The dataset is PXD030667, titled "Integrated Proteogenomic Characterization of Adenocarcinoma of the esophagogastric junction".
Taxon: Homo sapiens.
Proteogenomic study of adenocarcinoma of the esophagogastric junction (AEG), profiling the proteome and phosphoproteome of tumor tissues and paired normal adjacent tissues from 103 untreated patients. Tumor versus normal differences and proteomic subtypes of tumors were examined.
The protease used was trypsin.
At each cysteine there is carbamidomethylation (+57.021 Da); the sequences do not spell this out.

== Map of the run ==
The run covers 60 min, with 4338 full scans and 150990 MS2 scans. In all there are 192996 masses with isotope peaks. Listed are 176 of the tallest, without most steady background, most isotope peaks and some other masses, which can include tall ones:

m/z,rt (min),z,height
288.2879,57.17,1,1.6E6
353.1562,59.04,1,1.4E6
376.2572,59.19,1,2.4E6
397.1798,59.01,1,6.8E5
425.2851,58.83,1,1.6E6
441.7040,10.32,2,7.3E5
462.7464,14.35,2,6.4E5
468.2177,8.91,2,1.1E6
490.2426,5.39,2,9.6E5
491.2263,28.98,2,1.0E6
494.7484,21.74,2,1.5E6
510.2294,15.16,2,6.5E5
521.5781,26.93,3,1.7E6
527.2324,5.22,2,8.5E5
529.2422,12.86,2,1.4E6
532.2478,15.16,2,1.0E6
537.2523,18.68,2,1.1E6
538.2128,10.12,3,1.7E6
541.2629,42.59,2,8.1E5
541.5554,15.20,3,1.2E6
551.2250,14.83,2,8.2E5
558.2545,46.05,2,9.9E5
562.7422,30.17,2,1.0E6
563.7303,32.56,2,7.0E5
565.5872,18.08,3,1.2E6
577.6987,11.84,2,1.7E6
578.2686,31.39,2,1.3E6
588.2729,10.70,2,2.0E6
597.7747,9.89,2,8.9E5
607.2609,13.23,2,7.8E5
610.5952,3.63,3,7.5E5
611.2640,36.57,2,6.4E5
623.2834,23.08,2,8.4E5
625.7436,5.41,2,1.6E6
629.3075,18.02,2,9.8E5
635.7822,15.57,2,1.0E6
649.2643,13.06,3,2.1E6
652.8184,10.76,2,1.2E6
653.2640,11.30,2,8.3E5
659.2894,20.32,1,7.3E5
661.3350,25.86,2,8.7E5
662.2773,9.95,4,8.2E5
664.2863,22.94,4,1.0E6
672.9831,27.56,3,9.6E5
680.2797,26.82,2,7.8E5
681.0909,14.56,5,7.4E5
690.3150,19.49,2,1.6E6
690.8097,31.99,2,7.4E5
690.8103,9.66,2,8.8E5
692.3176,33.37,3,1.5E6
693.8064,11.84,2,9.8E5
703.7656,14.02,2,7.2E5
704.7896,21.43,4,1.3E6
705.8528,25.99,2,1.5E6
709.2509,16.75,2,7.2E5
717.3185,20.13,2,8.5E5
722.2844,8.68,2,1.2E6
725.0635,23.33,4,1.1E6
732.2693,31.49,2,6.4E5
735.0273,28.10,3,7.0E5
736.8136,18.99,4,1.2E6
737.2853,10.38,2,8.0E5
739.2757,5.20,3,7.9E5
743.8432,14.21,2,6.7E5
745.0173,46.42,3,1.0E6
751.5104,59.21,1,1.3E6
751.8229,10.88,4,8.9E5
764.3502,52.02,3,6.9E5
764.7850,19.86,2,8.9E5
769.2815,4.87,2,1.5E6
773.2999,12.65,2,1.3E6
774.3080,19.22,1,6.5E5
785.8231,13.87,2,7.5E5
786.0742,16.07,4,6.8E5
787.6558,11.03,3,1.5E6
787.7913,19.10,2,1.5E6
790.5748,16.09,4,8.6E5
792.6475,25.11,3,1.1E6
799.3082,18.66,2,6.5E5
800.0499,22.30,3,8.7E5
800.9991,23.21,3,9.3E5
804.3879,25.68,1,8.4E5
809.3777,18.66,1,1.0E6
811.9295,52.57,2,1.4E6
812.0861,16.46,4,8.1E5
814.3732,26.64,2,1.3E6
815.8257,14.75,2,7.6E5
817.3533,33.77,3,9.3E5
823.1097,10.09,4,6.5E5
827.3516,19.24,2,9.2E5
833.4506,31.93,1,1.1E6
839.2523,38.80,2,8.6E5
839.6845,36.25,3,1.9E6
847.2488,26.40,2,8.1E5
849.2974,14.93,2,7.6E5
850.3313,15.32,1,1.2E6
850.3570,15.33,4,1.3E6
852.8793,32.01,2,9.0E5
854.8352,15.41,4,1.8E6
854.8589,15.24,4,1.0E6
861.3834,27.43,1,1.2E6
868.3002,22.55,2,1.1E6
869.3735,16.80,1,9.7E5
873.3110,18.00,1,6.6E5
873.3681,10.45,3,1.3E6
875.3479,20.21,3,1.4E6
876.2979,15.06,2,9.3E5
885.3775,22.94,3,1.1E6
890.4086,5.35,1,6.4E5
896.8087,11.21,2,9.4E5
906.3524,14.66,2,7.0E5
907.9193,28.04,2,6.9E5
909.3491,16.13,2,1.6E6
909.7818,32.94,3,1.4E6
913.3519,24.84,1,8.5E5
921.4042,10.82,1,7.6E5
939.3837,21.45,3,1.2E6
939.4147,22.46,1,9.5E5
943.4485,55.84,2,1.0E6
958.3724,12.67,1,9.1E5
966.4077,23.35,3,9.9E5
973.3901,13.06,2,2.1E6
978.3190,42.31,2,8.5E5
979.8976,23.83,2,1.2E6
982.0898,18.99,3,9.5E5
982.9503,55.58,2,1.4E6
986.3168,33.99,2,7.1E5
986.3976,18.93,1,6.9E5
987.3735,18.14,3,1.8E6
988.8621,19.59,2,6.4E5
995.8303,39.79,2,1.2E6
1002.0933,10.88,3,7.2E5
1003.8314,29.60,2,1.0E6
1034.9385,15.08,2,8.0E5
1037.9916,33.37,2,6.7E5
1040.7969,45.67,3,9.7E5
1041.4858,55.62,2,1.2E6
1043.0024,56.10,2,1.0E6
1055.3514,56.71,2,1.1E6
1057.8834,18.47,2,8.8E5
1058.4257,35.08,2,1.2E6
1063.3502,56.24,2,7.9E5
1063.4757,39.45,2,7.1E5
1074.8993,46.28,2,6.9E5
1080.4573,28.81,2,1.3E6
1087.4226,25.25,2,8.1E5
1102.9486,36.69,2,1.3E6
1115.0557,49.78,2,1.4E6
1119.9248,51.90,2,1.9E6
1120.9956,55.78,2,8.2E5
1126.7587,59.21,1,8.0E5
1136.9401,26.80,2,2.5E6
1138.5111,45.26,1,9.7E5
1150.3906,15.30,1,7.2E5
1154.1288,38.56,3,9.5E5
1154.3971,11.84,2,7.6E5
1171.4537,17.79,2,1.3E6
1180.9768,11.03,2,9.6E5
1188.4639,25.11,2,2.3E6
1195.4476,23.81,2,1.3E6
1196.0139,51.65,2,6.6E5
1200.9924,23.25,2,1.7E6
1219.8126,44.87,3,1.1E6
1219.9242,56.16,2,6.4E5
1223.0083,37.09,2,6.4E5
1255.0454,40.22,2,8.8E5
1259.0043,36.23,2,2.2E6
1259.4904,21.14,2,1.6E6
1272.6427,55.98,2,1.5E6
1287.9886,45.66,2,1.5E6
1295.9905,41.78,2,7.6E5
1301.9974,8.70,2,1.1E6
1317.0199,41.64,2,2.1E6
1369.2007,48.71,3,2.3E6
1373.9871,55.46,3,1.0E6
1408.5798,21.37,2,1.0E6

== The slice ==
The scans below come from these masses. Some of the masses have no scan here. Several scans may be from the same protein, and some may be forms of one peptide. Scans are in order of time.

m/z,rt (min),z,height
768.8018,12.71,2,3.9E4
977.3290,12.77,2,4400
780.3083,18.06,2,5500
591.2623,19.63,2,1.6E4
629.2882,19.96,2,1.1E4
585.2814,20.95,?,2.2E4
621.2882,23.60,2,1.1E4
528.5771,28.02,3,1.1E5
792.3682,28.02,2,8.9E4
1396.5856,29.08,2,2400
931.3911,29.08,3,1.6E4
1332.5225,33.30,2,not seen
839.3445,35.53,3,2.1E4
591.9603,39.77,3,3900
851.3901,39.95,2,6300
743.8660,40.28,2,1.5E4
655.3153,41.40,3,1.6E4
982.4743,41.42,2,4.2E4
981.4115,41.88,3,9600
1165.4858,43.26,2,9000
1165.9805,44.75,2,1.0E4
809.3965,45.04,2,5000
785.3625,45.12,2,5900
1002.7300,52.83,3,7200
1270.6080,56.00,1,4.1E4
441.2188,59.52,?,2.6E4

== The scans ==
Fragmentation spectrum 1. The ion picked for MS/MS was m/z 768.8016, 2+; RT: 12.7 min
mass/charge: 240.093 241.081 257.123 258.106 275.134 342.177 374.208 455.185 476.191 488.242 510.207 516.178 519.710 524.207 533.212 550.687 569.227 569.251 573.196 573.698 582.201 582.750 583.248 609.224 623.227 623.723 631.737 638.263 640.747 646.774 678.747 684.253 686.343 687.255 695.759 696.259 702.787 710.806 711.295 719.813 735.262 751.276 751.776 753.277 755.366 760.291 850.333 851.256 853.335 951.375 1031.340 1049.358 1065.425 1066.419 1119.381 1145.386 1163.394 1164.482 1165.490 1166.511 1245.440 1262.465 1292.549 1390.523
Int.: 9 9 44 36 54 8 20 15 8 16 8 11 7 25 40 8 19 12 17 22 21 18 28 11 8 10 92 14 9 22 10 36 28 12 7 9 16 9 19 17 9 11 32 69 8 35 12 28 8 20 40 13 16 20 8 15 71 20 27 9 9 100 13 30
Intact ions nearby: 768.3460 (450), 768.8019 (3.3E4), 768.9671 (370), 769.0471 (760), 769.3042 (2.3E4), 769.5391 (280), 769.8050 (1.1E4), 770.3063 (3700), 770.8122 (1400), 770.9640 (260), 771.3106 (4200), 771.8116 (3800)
Assigned peaks: 257.123 = y2-H2O, 258.106 = y2-NH3, 275.134 = y2, 342.177 = int NVQ, 374.208 = y3, 455.185 = b4, 476.191 = b9-H3PO4^2, 488.242 = y4, 516.178 = b9-H2O^2, 533.212 = b10-H3PO4^2, 569.227 = b5, 573.196 = b10-H2O^2, 573.698 = b10-NH3^2, 582.201 = b10^2, 582.750 = b11-H3PO4^2, 623.227 = b11-NH3^2, 623.723 = b11-NH3^2 13C, 631.737 = b11^2, 646.774 = b12-H3PO4^2, 684.253 = b6, 686.343 = y6, 687.255 = b12-NH3^2, 695.759 = b12^2, 696.259 = b12^2 13C, 719.813 = p-H3PO4^2, 753.277 = b7-H3PO4, 755.366 = y7-H3PO4, 760.291 = p-NH3^2, 850.333 = b8-H3PO4, 851.256 = b7, 853.335 = y7, 951.375 = b9-H3PO4, 1031.340 = b9-H2O, 1049.358 = b9, 1065.425 = b10-H3PO4, 1145.386 = b10-H2O, 1163.394 = b10, 1164.482 = b11-H3PO4, 1165.490 = b11-H3PO4 13C, 1245.440 = b11-NH3, 1262.465 = b11, 1292.549 = b12-H3PO4, 1390.523 = b12
Sequences that fit:
  HSTENDS[Phospho]PTNVQQ, probability 99%

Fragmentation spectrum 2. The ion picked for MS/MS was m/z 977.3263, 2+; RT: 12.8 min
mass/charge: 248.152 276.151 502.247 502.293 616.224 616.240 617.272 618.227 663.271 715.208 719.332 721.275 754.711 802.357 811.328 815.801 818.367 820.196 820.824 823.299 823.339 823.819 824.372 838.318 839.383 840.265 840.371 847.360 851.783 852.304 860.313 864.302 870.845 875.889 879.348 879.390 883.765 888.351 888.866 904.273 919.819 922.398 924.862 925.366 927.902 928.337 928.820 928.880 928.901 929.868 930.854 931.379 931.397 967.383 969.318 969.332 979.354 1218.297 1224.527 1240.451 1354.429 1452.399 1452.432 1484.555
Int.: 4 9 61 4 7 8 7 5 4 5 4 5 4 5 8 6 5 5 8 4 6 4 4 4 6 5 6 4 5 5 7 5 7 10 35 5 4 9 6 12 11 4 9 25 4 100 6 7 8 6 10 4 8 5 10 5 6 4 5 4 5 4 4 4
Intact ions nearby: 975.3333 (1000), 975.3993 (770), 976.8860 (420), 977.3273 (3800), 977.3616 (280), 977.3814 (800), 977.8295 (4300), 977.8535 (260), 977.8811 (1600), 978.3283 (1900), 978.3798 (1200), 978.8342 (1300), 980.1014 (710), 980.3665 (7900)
Assigned peaks: 248.152 = b2-H2O, 276.151 = y2, 502.247 = y4, 616.224 = b5-H3PO4, 617.272 = y5, 847.360 = y7, 904.273 = b14^2, 928.337 = p-H3PO4^2, 1240.451 = y10, 1354.429 = b11-H3PO4, 1452.399 = b11
Sequences that fit:
  HKS[Phospho]NS[Phospho]PES[Phospho]ETDPEEK, probability 55%
  something else, probability 45%

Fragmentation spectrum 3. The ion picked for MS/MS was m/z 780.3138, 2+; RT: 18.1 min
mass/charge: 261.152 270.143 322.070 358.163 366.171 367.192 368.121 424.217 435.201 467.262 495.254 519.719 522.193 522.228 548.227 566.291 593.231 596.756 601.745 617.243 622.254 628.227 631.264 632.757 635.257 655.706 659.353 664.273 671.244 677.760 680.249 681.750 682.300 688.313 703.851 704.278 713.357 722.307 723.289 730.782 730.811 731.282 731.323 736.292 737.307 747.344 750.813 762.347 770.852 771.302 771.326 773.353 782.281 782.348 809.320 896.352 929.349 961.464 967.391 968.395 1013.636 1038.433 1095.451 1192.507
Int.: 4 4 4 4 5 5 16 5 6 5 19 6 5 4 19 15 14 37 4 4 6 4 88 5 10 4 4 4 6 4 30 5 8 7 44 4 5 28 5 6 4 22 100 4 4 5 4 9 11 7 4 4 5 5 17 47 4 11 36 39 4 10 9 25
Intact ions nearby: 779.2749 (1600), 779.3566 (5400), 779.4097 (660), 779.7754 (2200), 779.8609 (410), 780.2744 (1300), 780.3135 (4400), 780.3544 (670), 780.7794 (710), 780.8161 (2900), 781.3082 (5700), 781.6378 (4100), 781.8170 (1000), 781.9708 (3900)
Assigned peaks: 270.143 = b3-H3PO4, 367.192 = b4-H3PO4, 368.121 = b3, 424.217 = b5-H3PO4, 495.254 = b6-H3PO4, 519.719 = y12^2, 522.193 = b5, 548.227 = y6, 566.291 = b7-H3PO4, 593.231 = b6, 596.756 = y14^2, 617.243 = y7-H2O, 631.264 = y15-H3PO4^2, 635.257 = y7, 664.273 = b7, 671.244 = y15-H2O^2, 680.249 = y15^2, 704.278 = y8-H2O, 731.323 = p-H3PO4^2, 771.302 = p-H2O^2, 809.320 = y9, 896.352 = y10, 967.391 = y11, 968.395 = y11 13C, 1038.433 = y12, 1095.451 = y13, 1192.507 = y14
Sequences that fit:
  SLS[Phospho]PGAASSSSGDGDGK, probability 99%

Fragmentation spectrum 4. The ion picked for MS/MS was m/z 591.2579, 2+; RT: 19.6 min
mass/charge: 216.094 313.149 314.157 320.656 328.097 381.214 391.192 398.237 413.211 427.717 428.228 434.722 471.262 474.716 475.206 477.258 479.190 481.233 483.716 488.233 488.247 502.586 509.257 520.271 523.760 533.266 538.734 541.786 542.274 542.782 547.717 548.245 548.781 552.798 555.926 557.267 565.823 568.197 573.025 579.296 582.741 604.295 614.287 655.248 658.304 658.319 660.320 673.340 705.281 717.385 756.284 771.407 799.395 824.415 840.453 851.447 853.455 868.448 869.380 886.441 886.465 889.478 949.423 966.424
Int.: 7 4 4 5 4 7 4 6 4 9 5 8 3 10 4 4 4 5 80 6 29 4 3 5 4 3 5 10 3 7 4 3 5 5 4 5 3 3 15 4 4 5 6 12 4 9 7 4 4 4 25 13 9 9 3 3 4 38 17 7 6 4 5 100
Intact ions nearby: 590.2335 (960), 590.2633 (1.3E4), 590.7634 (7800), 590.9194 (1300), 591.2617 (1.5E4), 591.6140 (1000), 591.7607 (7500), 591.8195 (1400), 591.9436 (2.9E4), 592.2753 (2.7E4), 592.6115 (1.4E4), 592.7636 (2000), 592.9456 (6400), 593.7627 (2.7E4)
Assigned peaks: 216.094 = b2, 313.149 = b3, 391.192 = y3, 434.722 = y8-H3PO4^2, 474.716 = y8-H2O^2, 475.206 = y8-NH3^2, 479.190 = int PLTS[Phospho], 483.716 = y8^2, 488.247 = y4, 538.734 = y9-H2O^2, 542.274 = p-H3PO4^2, 557.267 = y5-H3PO4, 582.741 = p-NH3^2, 655.248 = y5, 658.319 = y6-H3PO4, 705.281 = int PLTS[Phospho]PE, 756.284 = y6, 771.407 = y7-H3PO4, 868.448 = y8-H3PO4, 869.380 = y7, 966.424 = y8
Sequences that fit:
  SQPLTS[Phospho]PESR, probability 99%

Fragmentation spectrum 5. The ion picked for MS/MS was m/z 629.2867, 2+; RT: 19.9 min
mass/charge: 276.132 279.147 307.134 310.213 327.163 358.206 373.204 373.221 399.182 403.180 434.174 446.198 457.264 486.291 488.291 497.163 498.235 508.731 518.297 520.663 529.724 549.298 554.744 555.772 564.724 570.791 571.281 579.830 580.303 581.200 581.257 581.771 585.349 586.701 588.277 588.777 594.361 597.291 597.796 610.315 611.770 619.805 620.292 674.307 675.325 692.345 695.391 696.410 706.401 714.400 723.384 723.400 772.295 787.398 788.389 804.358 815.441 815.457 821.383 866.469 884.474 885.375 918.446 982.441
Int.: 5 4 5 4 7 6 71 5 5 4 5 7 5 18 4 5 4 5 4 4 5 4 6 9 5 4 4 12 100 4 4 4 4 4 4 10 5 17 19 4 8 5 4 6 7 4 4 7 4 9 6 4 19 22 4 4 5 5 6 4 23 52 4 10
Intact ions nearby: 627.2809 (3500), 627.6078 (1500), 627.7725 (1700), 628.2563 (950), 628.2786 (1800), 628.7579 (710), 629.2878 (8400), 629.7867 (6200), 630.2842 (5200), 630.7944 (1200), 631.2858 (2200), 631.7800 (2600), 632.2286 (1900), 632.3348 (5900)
Assigned peaks: 310.213 = int VLP, 373.204 = y3, 446.198 = b4-H3PO4, 486.291 = y4, 497.163 = int S[Phospho]TEV, 555.772 = y9^2, 580.303 = p-H3PO4^2, 585.349 = y5, 597.291 = p-CH4SO^2, 597.796 = p-CH4SO^2 13C, 620.292 = p-H2O^2, 674.307 = b6-H3PO4, 714.400 = y6, 772.295 = b6, 787.398 = b7-H3PO4, 815.457 = y7, 821.383 = b7-CH4SO, 884.474 = y8-H3PO4, 885.375 = b7, 982.441 = b8
Sequences that fit:
  M[Oxidation]KS[Phospho]TEVLPEK, probability 95%

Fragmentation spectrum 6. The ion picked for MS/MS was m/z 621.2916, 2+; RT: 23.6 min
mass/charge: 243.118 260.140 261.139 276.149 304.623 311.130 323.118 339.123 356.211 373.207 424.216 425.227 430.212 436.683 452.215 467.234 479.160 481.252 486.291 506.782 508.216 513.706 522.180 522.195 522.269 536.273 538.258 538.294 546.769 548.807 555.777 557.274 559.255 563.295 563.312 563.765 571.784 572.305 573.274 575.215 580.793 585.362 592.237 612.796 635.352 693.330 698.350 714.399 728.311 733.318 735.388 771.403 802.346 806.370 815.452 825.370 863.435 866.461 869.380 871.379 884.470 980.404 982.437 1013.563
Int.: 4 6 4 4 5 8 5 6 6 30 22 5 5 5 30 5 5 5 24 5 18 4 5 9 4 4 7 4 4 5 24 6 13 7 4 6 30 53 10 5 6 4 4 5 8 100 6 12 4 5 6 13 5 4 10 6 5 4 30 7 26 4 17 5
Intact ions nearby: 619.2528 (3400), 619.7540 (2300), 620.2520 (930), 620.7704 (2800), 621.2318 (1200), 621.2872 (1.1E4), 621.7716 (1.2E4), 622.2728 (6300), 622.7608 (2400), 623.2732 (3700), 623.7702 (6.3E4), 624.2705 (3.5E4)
Compared with scan 5, the neutral mass is about 15.99 Da lighter. Shared peaks include scan 5's y3, y4, y5, y6, y7 and y9^2. Shifted by that mass: that scan's b7 to 869.380.
Assigned peaks: 243.118 = b2-NH3, 260.140 = b2, 373.207 = y3, 430.212 = b4-H3PO4, 486.291 = y4, 506.782 = y9-H3PO4^2, 546.769 = y9-H2O^2, 555.777 = y9^2, 559.255 = b5-H3PO4, 572.305 = p-H3PO4^2, 585.362 = y5, 714.399 = y6, 771.403 = b7-H3PO4, 815.452 = y7, 869.380 = b7, 884.470 = y8-H3PO4, 982.437 = y8
Sequences that fit:
  MKS[Phospho]TEVLPEK, probability 95%

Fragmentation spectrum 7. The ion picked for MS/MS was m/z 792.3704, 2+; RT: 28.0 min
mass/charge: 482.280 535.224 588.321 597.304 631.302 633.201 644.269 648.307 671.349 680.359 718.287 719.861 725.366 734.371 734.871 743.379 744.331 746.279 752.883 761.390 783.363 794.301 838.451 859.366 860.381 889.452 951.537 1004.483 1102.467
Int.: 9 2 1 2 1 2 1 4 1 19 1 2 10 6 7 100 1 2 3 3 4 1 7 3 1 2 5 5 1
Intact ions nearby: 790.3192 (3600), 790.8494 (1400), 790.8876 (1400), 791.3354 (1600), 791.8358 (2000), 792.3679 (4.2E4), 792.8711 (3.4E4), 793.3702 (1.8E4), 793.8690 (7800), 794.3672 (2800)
Assigned peaks: 482.280 = y4, 535.224 = b6-H3PO4, 588.321 = y11^2, 597.304 = y5, 633.201 = b6, 648.307 = b7-H3PO4, 671.349 = y13-H2O^2, 680.359 = y13^2, 718.287 = a7, 725.366 = y7, 743.379 = p-H3PO4^2, 746.279 = b7, 761.390 = b8-H3PO4, 783.363 = p-H2O^2, 838.451 = y8, 859.366 = b8, 889.452 = b10-H3PO4, 951.537 = y9, 1004.483 = b11-H3PO4, 1102.467 = b11
Sequences that fit:
  GS[Phospho]PSSHLLGADHGLR, probability 95%

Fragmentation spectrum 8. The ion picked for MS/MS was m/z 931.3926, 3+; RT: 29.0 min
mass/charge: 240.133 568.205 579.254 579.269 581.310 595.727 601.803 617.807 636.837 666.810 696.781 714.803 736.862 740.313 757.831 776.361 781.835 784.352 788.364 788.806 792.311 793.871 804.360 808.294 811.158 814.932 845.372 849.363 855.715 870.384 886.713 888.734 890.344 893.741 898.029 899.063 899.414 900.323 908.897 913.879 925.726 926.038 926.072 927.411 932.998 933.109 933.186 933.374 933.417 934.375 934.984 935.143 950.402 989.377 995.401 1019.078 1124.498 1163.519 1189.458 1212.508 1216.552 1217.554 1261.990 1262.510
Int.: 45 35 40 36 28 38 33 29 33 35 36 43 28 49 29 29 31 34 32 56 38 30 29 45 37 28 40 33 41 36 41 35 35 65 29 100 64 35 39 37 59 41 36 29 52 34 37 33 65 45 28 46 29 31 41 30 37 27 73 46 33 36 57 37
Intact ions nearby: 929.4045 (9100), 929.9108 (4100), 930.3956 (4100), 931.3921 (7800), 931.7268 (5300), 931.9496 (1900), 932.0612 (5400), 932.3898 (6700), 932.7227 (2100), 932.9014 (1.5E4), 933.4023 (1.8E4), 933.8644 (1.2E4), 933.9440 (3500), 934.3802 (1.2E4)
Assigned peaks: 240.133 = b2-H2O, 568.205 = y4, 757.831 = b13-H2O^2, 788.806 = y13^2, 845.372 = y14^2, 925.726 = p-NH3^3, 950.402 = y16-NH3^2, 1189.458 = y9, 1216.552 = b10, 1217.554 = b10 13C
Sequences that fit:
  KECEEEAINIQSTAPEEEHES[Phospho]PR, probability 60%
  something else, probability 40%

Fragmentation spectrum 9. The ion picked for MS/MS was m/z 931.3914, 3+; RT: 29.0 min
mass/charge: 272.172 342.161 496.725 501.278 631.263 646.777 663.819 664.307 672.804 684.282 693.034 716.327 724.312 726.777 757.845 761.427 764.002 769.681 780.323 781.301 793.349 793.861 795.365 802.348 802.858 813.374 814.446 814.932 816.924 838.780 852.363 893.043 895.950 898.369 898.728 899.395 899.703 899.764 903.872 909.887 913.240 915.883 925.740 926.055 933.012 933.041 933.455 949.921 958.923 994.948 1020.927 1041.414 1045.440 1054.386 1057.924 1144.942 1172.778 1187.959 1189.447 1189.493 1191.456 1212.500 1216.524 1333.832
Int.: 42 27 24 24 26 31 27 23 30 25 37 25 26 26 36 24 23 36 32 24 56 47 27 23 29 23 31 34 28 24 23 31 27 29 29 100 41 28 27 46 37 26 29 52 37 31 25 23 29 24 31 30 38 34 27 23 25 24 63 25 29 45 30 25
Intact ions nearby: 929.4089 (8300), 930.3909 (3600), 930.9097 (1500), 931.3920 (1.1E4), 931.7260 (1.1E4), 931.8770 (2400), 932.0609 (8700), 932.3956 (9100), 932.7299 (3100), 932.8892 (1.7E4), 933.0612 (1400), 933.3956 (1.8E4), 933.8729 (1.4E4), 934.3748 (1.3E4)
Assigned peaks: 272.172 = y2, 664.307 = b11-NH3^2, 672.804 = b11^2, 716.327 = b12^2, 757.845 = b13-H2O^2, 793.349 = b14-H2O^2, 793.861 = b14-NH3^2, 898.728 = p-H3PO4^3, 949.921 = y16-H2O^2, 958.923 = y16^2, 1189.447 = y9
Sequences that fit:
  KECEEEAINIQSTAPEEEHES[Phospho]PR, probability 60%
  something else, probability 40%

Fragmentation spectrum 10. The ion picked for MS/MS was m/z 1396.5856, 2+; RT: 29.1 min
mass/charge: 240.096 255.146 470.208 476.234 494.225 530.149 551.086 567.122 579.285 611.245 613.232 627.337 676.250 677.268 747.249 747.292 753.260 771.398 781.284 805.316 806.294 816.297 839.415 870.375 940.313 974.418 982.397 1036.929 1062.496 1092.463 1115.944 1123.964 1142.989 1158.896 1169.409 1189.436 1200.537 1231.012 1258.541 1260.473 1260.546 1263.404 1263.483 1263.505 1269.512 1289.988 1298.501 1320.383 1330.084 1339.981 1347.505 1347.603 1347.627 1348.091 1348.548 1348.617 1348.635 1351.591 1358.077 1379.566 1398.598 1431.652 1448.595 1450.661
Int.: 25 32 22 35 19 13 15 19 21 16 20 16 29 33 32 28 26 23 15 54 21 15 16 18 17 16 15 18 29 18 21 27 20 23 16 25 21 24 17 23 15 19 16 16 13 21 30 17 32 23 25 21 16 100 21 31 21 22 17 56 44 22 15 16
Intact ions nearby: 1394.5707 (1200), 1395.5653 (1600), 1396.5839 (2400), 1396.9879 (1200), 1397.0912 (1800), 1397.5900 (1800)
Assigned peaks: 255.146 = y2-NH3, 676.250 = b5, 805.316 = b6, 816.297 = y6-H2O, 1189.436 = y9, 1260.473 = y10, 1260.546 = b22-H3PO4^2, 1347.603 = p-H3PO4^2, 1431.652 = b12, 1448.595 = y12
Sequences that fit:
  KECEEEAINIQSTAPEEEHES[Phospho]PR, probability 90%

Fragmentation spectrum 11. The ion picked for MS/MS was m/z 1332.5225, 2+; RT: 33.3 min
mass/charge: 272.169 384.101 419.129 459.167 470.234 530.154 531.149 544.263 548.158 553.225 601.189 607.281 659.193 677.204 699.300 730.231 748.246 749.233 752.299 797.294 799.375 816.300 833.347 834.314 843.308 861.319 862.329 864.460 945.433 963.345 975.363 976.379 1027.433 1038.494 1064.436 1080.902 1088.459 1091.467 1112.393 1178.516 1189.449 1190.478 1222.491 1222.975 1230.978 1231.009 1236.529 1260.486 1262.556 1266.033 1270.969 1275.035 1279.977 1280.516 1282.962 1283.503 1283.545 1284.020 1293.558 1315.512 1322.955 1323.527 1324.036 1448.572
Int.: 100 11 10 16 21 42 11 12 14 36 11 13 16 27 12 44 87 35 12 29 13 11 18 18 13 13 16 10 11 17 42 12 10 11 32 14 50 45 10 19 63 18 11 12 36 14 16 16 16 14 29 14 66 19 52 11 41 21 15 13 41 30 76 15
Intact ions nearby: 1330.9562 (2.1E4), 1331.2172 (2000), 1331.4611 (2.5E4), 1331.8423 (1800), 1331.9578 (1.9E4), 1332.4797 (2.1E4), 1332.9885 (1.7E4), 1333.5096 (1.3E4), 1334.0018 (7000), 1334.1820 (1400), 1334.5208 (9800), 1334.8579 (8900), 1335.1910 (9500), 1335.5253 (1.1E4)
Relative to scan 10, the neutral mass is about 128.13 Da lighter. Recurring here: that scan's y9, y10 and y12. Moved by the same mass: that scan's b6 to 677.204 (b5 here).
Assigned peaks: 272.169 = y2, 419.129 = b3, 459.167 = int EEEA, 470.234 = y4-H3PO4, 530.154 = b4-H2O, 548.158 = b4, 659.193 = b5-H2O, 677.204 = b5, 730.231 = b6-H2O, 748.246 = b6, 816.300 = y6-H2O, 834.314 = y6, 843.308 = b7-H2O, 861.319 = b7, 963.345 = y7, 975.363 = b8, 1088.459 = b9, 1091.467 = y9-H3PO4, 1189.449 = y9, 1260.486 = y10, 1283.545 = p-H3PO4^2, 1323.527 = p-H2O^2, 1324.036 = p-NH3^2, 1448.572 = y12
Sequences that fit:
  ECEEEAINIQSTAPEEEHES[Phospho]PR, probability 99%

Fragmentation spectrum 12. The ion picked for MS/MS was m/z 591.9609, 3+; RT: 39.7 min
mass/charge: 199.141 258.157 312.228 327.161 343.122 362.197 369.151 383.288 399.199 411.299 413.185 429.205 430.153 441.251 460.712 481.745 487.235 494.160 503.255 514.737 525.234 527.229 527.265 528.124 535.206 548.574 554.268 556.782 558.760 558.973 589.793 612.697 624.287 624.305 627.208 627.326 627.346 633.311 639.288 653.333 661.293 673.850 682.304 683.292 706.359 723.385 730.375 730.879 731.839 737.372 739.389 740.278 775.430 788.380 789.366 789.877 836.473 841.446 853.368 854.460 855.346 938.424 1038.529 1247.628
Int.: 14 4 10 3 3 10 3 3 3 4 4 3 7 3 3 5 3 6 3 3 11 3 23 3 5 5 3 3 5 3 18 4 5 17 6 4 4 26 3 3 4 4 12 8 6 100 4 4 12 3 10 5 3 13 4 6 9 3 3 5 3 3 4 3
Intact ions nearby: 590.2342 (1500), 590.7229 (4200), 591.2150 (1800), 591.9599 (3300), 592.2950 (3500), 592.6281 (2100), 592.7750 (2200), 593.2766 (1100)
Assigned peaks: 199.141 = b2, 312.228 = b3, 362.197 = y6^2, 411.299 = b4, 527.265 = y4, 589.793 = y11-H3PO4^2, 633.311 = y12-H3PO4^2, 682.304 = y12^2, 706.359 = y6-NH3, 723.385 = y6, 731.839 = y13^2, 739.389 = y14-H3PO4^2, 788.380 = y14^2, 836.473 = y7, 938.424 = b9, 1038.529 = y9, 1247.628 = b12
Sequences that fit:
  VVLVSS[Phospho]ASDIPVQSHR, probability 85%
  VVLVS[Phospho]SASDIPVQSHR, probability 10%
  VVLVSSAS[Phospho]DIPVQSHR, probability 5%
The doubt is over which residue is modified.

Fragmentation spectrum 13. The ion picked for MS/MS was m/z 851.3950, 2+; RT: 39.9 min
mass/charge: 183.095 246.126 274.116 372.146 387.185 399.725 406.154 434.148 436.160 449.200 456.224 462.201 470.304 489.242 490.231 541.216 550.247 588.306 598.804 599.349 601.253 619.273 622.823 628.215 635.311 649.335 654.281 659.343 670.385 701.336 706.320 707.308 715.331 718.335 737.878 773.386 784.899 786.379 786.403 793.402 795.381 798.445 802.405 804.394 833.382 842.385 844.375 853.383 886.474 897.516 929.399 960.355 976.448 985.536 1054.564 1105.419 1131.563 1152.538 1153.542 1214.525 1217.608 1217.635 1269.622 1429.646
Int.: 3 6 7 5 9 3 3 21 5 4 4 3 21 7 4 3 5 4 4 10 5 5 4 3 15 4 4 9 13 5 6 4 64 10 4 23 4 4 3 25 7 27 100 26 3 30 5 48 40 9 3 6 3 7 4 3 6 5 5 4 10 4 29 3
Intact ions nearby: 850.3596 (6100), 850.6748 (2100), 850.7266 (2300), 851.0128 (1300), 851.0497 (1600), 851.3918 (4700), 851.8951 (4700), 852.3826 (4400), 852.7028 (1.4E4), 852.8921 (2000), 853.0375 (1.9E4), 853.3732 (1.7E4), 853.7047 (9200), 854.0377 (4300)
Assigned peaks: 387.185 = b3, 489.242 = y4, 550.247 = b4, 588.306 = y5, 619.273 = b5-H3PO4, 659.343 = y6, 718.335 = b6-H3PO4, 737.878 = y13-H3PO4^2, 773.386 = y7, 802.405 = p-H3PO4^2, 842.385 = p-H2O^2, 886.474 = y8, 929.399 = b7, 985.536 = y9, 1054.564 = y10-H3PO4, 1152.538 = y10, 1153.542 = y10 13C
Sequences that fit:
  EKEYS[Phospho]VLNAVDQAR, probability 99%
Probable co-eluting peptide: SWCPDCVQAEPVVR/2 at m/z 851.89, with 274.116 = b2, 434.148 = b3, 470.304 = y4, 599.349 = y5, 670.385 = y6, 798.445 = y7, 897.516 = y8, 1269.622 = y11, 1429.646 = y12

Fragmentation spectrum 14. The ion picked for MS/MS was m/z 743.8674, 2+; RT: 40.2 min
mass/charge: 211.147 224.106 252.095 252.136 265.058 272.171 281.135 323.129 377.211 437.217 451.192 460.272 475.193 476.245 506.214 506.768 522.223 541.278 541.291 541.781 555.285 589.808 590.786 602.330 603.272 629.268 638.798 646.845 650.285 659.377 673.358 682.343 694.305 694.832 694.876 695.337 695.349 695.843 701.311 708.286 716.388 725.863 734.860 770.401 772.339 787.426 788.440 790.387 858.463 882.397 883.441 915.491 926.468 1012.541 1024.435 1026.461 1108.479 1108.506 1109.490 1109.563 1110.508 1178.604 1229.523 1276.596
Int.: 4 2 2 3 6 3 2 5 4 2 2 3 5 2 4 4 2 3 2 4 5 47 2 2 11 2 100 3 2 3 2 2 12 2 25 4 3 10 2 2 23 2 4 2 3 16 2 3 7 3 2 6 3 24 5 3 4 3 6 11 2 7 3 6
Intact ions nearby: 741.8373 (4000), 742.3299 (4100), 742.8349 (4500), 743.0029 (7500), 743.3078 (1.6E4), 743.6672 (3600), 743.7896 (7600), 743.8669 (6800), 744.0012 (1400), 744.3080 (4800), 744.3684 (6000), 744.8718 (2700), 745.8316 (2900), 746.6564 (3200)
Assigned peaks: 211.147 = b2, 265.058 = int PS[Phospho], 377.211 = b4-H3PO4, 460.272 = y4, 475.193 = b4, 506.768 = y11^2, 541.291 = y12-H3PO4^2, 589.808 = y13-H3PO4^2, 602.330 = b7-H3PO4, 629.268 = b6, 638.798 = y13^2, 659.377 = y6, 673.358 = b8-H3PO4, 694.876 = p-H3PO4^2, 695.337 = y14^2, 716.388 = y7, 734.860 = p-H2O^2, 770.401 = y8-NH3, 787.426 = y8, 858.463 = y9, 915.491 = y10, 1012.541 = y11, 1178.604 = y13-H3PO4, 1276.596 = y13
Sequences that fit:
  PLPS[Phospho]PGAAGAQALEK, probability 90%

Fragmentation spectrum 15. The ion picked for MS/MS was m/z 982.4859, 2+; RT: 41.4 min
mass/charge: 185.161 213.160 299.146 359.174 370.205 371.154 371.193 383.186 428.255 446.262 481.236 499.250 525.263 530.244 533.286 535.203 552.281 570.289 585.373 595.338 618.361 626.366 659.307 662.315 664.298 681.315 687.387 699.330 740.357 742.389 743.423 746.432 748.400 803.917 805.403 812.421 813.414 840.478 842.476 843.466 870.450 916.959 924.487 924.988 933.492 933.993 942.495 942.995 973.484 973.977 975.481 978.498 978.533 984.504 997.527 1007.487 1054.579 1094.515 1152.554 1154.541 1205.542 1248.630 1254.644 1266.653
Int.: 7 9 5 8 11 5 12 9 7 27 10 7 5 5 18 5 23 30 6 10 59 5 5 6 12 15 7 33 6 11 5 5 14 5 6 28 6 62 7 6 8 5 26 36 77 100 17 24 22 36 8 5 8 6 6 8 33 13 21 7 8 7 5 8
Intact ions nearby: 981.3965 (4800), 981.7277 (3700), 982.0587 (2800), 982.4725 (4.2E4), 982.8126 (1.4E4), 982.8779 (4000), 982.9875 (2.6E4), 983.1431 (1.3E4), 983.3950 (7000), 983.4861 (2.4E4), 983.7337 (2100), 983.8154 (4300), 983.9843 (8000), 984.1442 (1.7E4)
Assigned peaks: 359.174 = int PGFG, 371.193 = b3, 481.236 = b4-H2O, 499.250 = b4, 535.203 = int PNRS[Phospho], 552.281 = b5-H2O, 570.289 = b5, 618.361 = y6, 681.315 = b6-H2O, 687.387 = y7-H3PO4, 699.330 = b6, 748.400 = y14-H3PO4^2, 812.421 = b7, 933.492 = p-H3PO4^2, 933.993 = p-H3PO4^2 13C, 973.484 = p-H2O^2, 973.977 = p-NH3^2, 1054.579 = y10-H3PO4, 1152.554 = y10, 1248.630 = b11-H3PO4
Sequences that fit:
  ELQQAELPNRS[Phospho]PGFGIK, probability 99%

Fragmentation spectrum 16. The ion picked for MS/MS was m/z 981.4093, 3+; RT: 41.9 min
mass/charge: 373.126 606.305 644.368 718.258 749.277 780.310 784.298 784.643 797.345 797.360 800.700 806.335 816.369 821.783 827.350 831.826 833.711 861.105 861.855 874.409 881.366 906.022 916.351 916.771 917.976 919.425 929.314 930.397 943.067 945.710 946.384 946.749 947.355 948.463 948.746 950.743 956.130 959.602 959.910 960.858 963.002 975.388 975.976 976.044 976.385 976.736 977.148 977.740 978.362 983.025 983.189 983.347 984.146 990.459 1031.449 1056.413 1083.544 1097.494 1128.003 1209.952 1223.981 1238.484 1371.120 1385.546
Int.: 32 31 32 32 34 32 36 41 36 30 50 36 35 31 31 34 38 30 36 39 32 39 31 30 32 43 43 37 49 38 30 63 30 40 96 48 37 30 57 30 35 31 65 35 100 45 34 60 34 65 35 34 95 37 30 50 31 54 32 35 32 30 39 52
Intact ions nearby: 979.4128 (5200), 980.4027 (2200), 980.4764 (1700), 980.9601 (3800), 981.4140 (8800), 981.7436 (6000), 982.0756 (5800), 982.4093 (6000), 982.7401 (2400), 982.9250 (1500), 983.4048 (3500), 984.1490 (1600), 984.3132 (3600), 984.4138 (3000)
Assigned peaks: 644.368 = y5, 780.310 = b7-H3PO4, 929.314 = b15^2, 948.746 = p-H3PO4^3, 1097.494 = y18^2
Sequences that fit:
  HLES[Phospho]SDEDEKM[Oxidation]DEESAQIEEVLQR, probability 40%
  HLESS[Phospho]DEDEKM[Oxidation]DEESAQIEEVLQR, probability 20%
  something else, probability 40%
The doubt is over which residue is modified.

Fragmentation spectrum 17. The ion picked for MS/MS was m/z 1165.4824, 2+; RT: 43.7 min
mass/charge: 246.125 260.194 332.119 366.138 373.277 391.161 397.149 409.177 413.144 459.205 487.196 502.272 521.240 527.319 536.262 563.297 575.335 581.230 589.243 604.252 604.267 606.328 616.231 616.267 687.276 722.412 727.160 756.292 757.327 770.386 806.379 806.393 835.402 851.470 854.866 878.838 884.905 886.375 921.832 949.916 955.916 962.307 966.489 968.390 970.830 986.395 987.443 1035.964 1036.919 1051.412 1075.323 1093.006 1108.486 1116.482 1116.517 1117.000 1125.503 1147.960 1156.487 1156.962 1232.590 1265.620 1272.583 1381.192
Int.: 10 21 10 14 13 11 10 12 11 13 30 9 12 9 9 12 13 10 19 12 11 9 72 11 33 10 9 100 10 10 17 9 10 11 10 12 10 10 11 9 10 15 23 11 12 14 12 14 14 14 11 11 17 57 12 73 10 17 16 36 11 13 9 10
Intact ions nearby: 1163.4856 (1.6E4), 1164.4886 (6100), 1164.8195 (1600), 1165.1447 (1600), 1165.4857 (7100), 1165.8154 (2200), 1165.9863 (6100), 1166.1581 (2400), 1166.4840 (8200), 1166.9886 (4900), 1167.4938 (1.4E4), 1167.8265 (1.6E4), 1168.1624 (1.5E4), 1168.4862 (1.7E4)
Assigned peaks: 260.194 = y2, 332.119 = b3-H2O, 373.277 = y3, 391.161 = int NEF, 487.196 = b4, 575.335 = y5, 616.231 = b5, 687.276 = b6, 722.412 = y6, 756.292 = b7-H3PO4, 921.832 = b16^2, 968.390 = b9-H3PO4, 970.830 = b17-NH3^2, 1116.482 = p-H3PO4^2, 1156.487 = p-H2O^2, 1156.962 = p-NH3^2
Sequences that fit:
  YGEHEAS[Phospho]PDNGQNEFSDIIK, probability 98%

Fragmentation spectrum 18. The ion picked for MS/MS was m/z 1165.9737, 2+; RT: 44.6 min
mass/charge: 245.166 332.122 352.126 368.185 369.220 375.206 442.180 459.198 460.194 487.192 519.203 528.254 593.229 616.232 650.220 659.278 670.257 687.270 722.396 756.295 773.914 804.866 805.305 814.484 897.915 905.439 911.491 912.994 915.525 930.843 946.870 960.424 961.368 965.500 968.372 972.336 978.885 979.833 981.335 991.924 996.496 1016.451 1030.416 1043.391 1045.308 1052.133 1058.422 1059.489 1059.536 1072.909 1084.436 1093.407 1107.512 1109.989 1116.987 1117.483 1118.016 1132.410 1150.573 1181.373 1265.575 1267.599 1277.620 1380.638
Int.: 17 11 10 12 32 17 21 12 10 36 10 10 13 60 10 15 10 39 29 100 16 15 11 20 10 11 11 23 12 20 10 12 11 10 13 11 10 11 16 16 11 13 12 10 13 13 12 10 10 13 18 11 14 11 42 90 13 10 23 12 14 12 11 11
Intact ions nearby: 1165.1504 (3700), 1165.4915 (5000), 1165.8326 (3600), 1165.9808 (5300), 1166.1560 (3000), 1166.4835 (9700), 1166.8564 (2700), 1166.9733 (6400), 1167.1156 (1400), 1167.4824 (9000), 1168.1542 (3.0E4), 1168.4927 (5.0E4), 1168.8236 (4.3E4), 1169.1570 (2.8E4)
Relative to scan 17, the neutral mass is about 0.98 Da heavier. Recurring here: that scan's b4, b5, b6 and y6.
Assigned peaks: 332.122 = b3-H2O, 459.198 = a4, 487.192 = b4, 616.232 = b5, 659.278 = a6, 687.270 = b6, 722.396 = y6, 756.295 = b7-H3PO4, 930.843 = b17-H3PO4^2, 965.500 = y8, 968.372 = b9-H3PO4, 979.833 = b17^2, 1084.436 = y19^2, 1116.987 = p-H3PO4^2, 1117.483 = p-H3PO4^2 13C, 1150.573 = y10, 1181.373 = b10, 1380.638 = y12
Sequences that fit:
  YGEHEAS[Phospho]PDN[Deamidated]GQNEFSDIIK, probability 90%

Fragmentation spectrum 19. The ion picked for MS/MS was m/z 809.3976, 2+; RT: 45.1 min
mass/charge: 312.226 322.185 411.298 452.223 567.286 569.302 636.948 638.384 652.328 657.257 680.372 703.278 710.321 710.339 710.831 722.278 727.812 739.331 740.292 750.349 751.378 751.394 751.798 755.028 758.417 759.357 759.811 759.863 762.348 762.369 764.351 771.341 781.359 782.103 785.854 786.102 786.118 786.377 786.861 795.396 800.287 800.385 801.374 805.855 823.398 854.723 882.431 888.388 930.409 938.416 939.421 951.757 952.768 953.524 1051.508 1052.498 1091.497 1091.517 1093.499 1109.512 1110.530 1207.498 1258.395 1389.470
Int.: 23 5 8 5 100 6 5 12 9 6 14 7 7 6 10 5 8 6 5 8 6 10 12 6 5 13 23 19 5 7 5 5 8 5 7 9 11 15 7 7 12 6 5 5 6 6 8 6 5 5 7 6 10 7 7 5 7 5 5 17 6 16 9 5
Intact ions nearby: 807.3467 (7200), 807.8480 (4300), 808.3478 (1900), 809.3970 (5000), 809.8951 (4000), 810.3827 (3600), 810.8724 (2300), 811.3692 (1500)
Against scan 12, the neutral mass is about 156.08 Da lighter. Shared peaks include that scan's b3, b4 and b9. Moved by the same mass: that scan's y9 to 882.431 (y8 here).
Assigned peaks: 312.226 = b3, 411.298 = b4, 452.223 = y4-H2O, 567.286 = y5, 638.384 = b7-H3PO4, 680.372 = y6, 710.321 = y13^2, 759.863 = y14^2, 795.396 = y7, 800.385 = p-H2O^2, 823.398 = b8, 882.431 = y8, 938.416 = b9, 953.524 = b10-H3PO4, 1051.508 = b10, 1109.512 = y11-H3PO4, 1207.498 = y11
Sequences that fit:
  VVLVSS[Phospho]ASDIPVQSH, probability 70%
  VVLVS[Phospho]SASDIPVQSH, probability 25%
The doubt is over which residue is modified.

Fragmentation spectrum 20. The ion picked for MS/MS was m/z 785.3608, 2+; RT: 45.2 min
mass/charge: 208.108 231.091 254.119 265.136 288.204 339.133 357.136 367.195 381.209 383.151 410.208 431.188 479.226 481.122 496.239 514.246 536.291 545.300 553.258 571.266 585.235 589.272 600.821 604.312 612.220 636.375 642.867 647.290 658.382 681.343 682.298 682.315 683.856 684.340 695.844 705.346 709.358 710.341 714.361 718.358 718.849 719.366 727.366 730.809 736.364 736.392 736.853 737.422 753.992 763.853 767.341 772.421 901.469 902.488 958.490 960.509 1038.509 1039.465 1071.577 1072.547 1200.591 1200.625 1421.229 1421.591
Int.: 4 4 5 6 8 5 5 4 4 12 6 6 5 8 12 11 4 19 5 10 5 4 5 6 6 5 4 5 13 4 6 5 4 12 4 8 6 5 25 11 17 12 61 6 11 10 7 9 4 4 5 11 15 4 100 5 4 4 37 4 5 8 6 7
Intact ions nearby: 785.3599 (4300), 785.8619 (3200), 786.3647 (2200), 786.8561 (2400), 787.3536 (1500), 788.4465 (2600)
Assigned peaks: 288.204 = y2, 514.246 = b5-H3PO4, 536.291 = y9^2, 545.300 = y4, 571.266 = b6-H3PO4, 600.821 = y10^2, 612.220 = b5, 658.382 = y5, 736.364 = p-H3PO4^2, 772.421 = y6, 901.469 = y7, 958.490 = y8, 1071.577 = y9, 1200.625 = y10
Sequences that fit:
  S[Phospho]TTELGENLQELR, probability 70%
  ST[Phospho]TELGENLQELR, probability 25%
The doubt is over which residue is modified.

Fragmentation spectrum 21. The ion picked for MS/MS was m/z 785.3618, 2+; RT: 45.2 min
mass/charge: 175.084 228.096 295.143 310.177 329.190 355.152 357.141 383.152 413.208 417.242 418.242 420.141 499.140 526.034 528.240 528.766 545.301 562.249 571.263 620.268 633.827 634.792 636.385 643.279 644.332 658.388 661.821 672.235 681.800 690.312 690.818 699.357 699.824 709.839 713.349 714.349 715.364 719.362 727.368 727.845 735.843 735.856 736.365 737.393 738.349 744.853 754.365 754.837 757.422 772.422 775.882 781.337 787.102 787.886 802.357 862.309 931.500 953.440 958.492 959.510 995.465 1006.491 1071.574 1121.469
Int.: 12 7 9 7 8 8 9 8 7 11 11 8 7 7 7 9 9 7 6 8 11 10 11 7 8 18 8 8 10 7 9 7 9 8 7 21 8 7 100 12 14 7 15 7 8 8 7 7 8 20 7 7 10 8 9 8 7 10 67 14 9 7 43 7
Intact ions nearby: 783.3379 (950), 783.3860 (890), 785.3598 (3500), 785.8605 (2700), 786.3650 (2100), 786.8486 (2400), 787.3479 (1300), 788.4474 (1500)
Assigned peaks: 417.242 = y3, 499.140 = b4, 545.301 = y4, 571.263 = b6-H3PO4, 658.388 = y5, 736.365 = p-H3PO4^2, 772.422 = y6, 958.492 = y8, 1071.574 = y9
Sequences that fit:
  S[Phospho]TTELGENLQELR, probability 70%
  ST[Phospho]TELGENLQELR, probability 20%
  STT[Phospho]ELGENLQELR, probability 5%
The doubt is over which residue is modified.

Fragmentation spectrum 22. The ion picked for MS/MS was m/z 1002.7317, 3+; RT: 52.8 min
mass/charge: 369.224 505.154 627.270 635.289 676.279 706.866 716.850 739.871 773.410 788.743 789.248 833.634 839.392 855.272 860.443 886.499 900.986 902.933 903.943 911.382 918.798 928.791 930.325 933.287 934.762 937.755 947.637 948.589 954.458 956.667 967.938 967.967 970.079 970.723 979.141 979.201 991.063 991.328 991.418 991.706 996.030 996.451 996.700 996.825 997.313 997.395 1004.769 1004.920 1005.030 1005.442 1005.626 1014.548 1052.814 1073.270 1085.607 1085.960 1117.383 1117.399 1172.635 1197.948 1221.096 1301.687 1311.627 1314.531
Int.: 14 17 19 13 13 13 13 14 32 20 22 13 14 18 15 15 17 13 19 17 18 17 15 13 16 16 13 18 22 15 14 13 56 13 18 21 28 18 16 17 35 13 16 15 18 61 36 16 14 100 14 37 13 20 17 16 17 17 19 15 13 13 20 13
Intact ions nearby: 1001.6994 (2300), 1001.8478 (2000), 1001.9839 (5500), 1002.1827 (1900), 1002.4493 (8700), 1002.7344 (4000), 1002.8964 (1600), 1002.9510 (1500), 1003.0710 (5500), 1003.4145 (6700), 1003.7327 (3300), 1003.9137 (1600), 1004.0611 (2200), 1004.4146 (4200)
Assigned peaks: 706.866 = y12-H2O^2, 773.410 = y6, 788.743 = b12^2, 789.248 = b12^2 13C, 886.499 = y7, 902.933 = y15^2, 970.079 = p-H3PO4^3, 996.825 = b16^2, 1014.548 = y8, 1073.270 = b8, 1085.607 = y9, 1117.399 = b18^2, 1172.635 = y10, 1301.687 = y11
Sequences that fit:
  HLES[Phospho]S[Phospho]DEDEKMDEESAQIEEVLQR, probability 90%

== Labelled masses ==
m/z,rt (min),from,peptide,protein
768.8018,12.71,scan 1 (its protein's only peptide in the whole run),HSTENDS[Phospho]PTNVQQ,FNTA (rests on one peptide)
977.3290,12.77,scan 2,HKS[Phospho]NS[Phospho]PES[Phospho]ETDPEEK (uncertain),"PRPF40B, if the peptide is right"
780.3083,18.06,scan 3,SLS[Phospho]PGAASSSSGDGDGK,AEBP2
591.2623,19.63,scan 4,SQPLTS[Phospho]PESR,UTRN
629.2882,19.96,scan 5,M[Oxidation]KS[Phospho]TEVLPEK,UTRN
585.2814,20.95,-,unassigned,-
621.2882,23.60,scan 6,MKS[Phospho]TEVLPEK,UTRN
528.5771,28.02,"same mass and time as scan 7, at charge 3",GS[Phospho]PSSHLLGADHGLR,PRPF40B
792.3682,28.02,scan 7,GS[Phospho]PSSHLLGADHGLR,PRPF40B
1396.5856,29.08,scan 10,KECEEEAINIQSTAPEEEHES[Phospho]PR,UTRN
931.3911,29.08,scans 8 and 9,KECEEEAINIQSTAPEEEHES[Phospho]PR (uncertain),"UTRN, if the peptide is right"
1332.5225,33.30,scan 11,ECEEEAINIQSTAPEEEHES[Phospho]PR,UTRN
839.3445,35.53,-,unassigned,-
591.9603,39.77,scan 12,VVLVSS[Phospho]ASDIPVQSHR (site uncertain),UTRN
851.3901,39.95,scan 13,EKEYS[Phospho]VLNAVDQAR,UTRN
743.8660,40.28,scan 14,PLPS[Phospho]PGAAGAQALEK,-
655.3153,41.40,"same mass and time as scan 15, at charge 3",ELQQAELPNRS[Phospho]PGFGIK,PRPF40B
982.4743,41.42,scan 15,ELQQAELPNRS[Phospho]PGFGIK,PRPF40B
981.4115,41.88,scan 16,HLES[Phospho]SDEDEKM[Oxidation]DEESAQIEEVLQR (only a guess),"UTRN, if the peptide is right"
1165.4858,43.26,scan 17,YGEHEAS[Phospho]PDNGQNEFSDIIK,UTRN
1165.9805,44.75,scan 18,YGEHEAS[Phospho]PDN[Deamidated]GQNEFSDIIK,UTRN
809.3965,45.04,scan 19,VVLVSS[Phospho]ASDIPVQSH (site uncertain),UTRN
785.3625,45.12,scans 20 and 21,S[Phospho]TTELGENLQELR (site uncertain),UTRN
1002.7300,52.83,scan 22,HLES[Phospho]S[Phospho]DEDEKMDEESAQIEEVLQR,UTRN
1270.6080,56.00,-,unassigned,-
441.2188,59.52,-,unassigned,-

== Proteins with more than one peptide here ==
- Scans 4, 5, 6, 10, 11, 12, 13, 17, 18, 19, 20, 21 and 22: 10 peptides of Utrophin (UTRN, P46939). These scans cover residues 4-23, 275-297, 1256-1265, 1400-1409, 1792-1815, 2111-2123, 2206-2221 and 2611-2624 of its 3433 residues. Scans 8, 9 and 16 may belong here too.
- Scans 7 and 15: 2 peptides of Pre-mRNA-processing factor 40 homolog B (PRPF40B, Q6NWY9). These scans cover residues 763-777 and 822-838 of its 871 residues. Scan 2 may belong here too.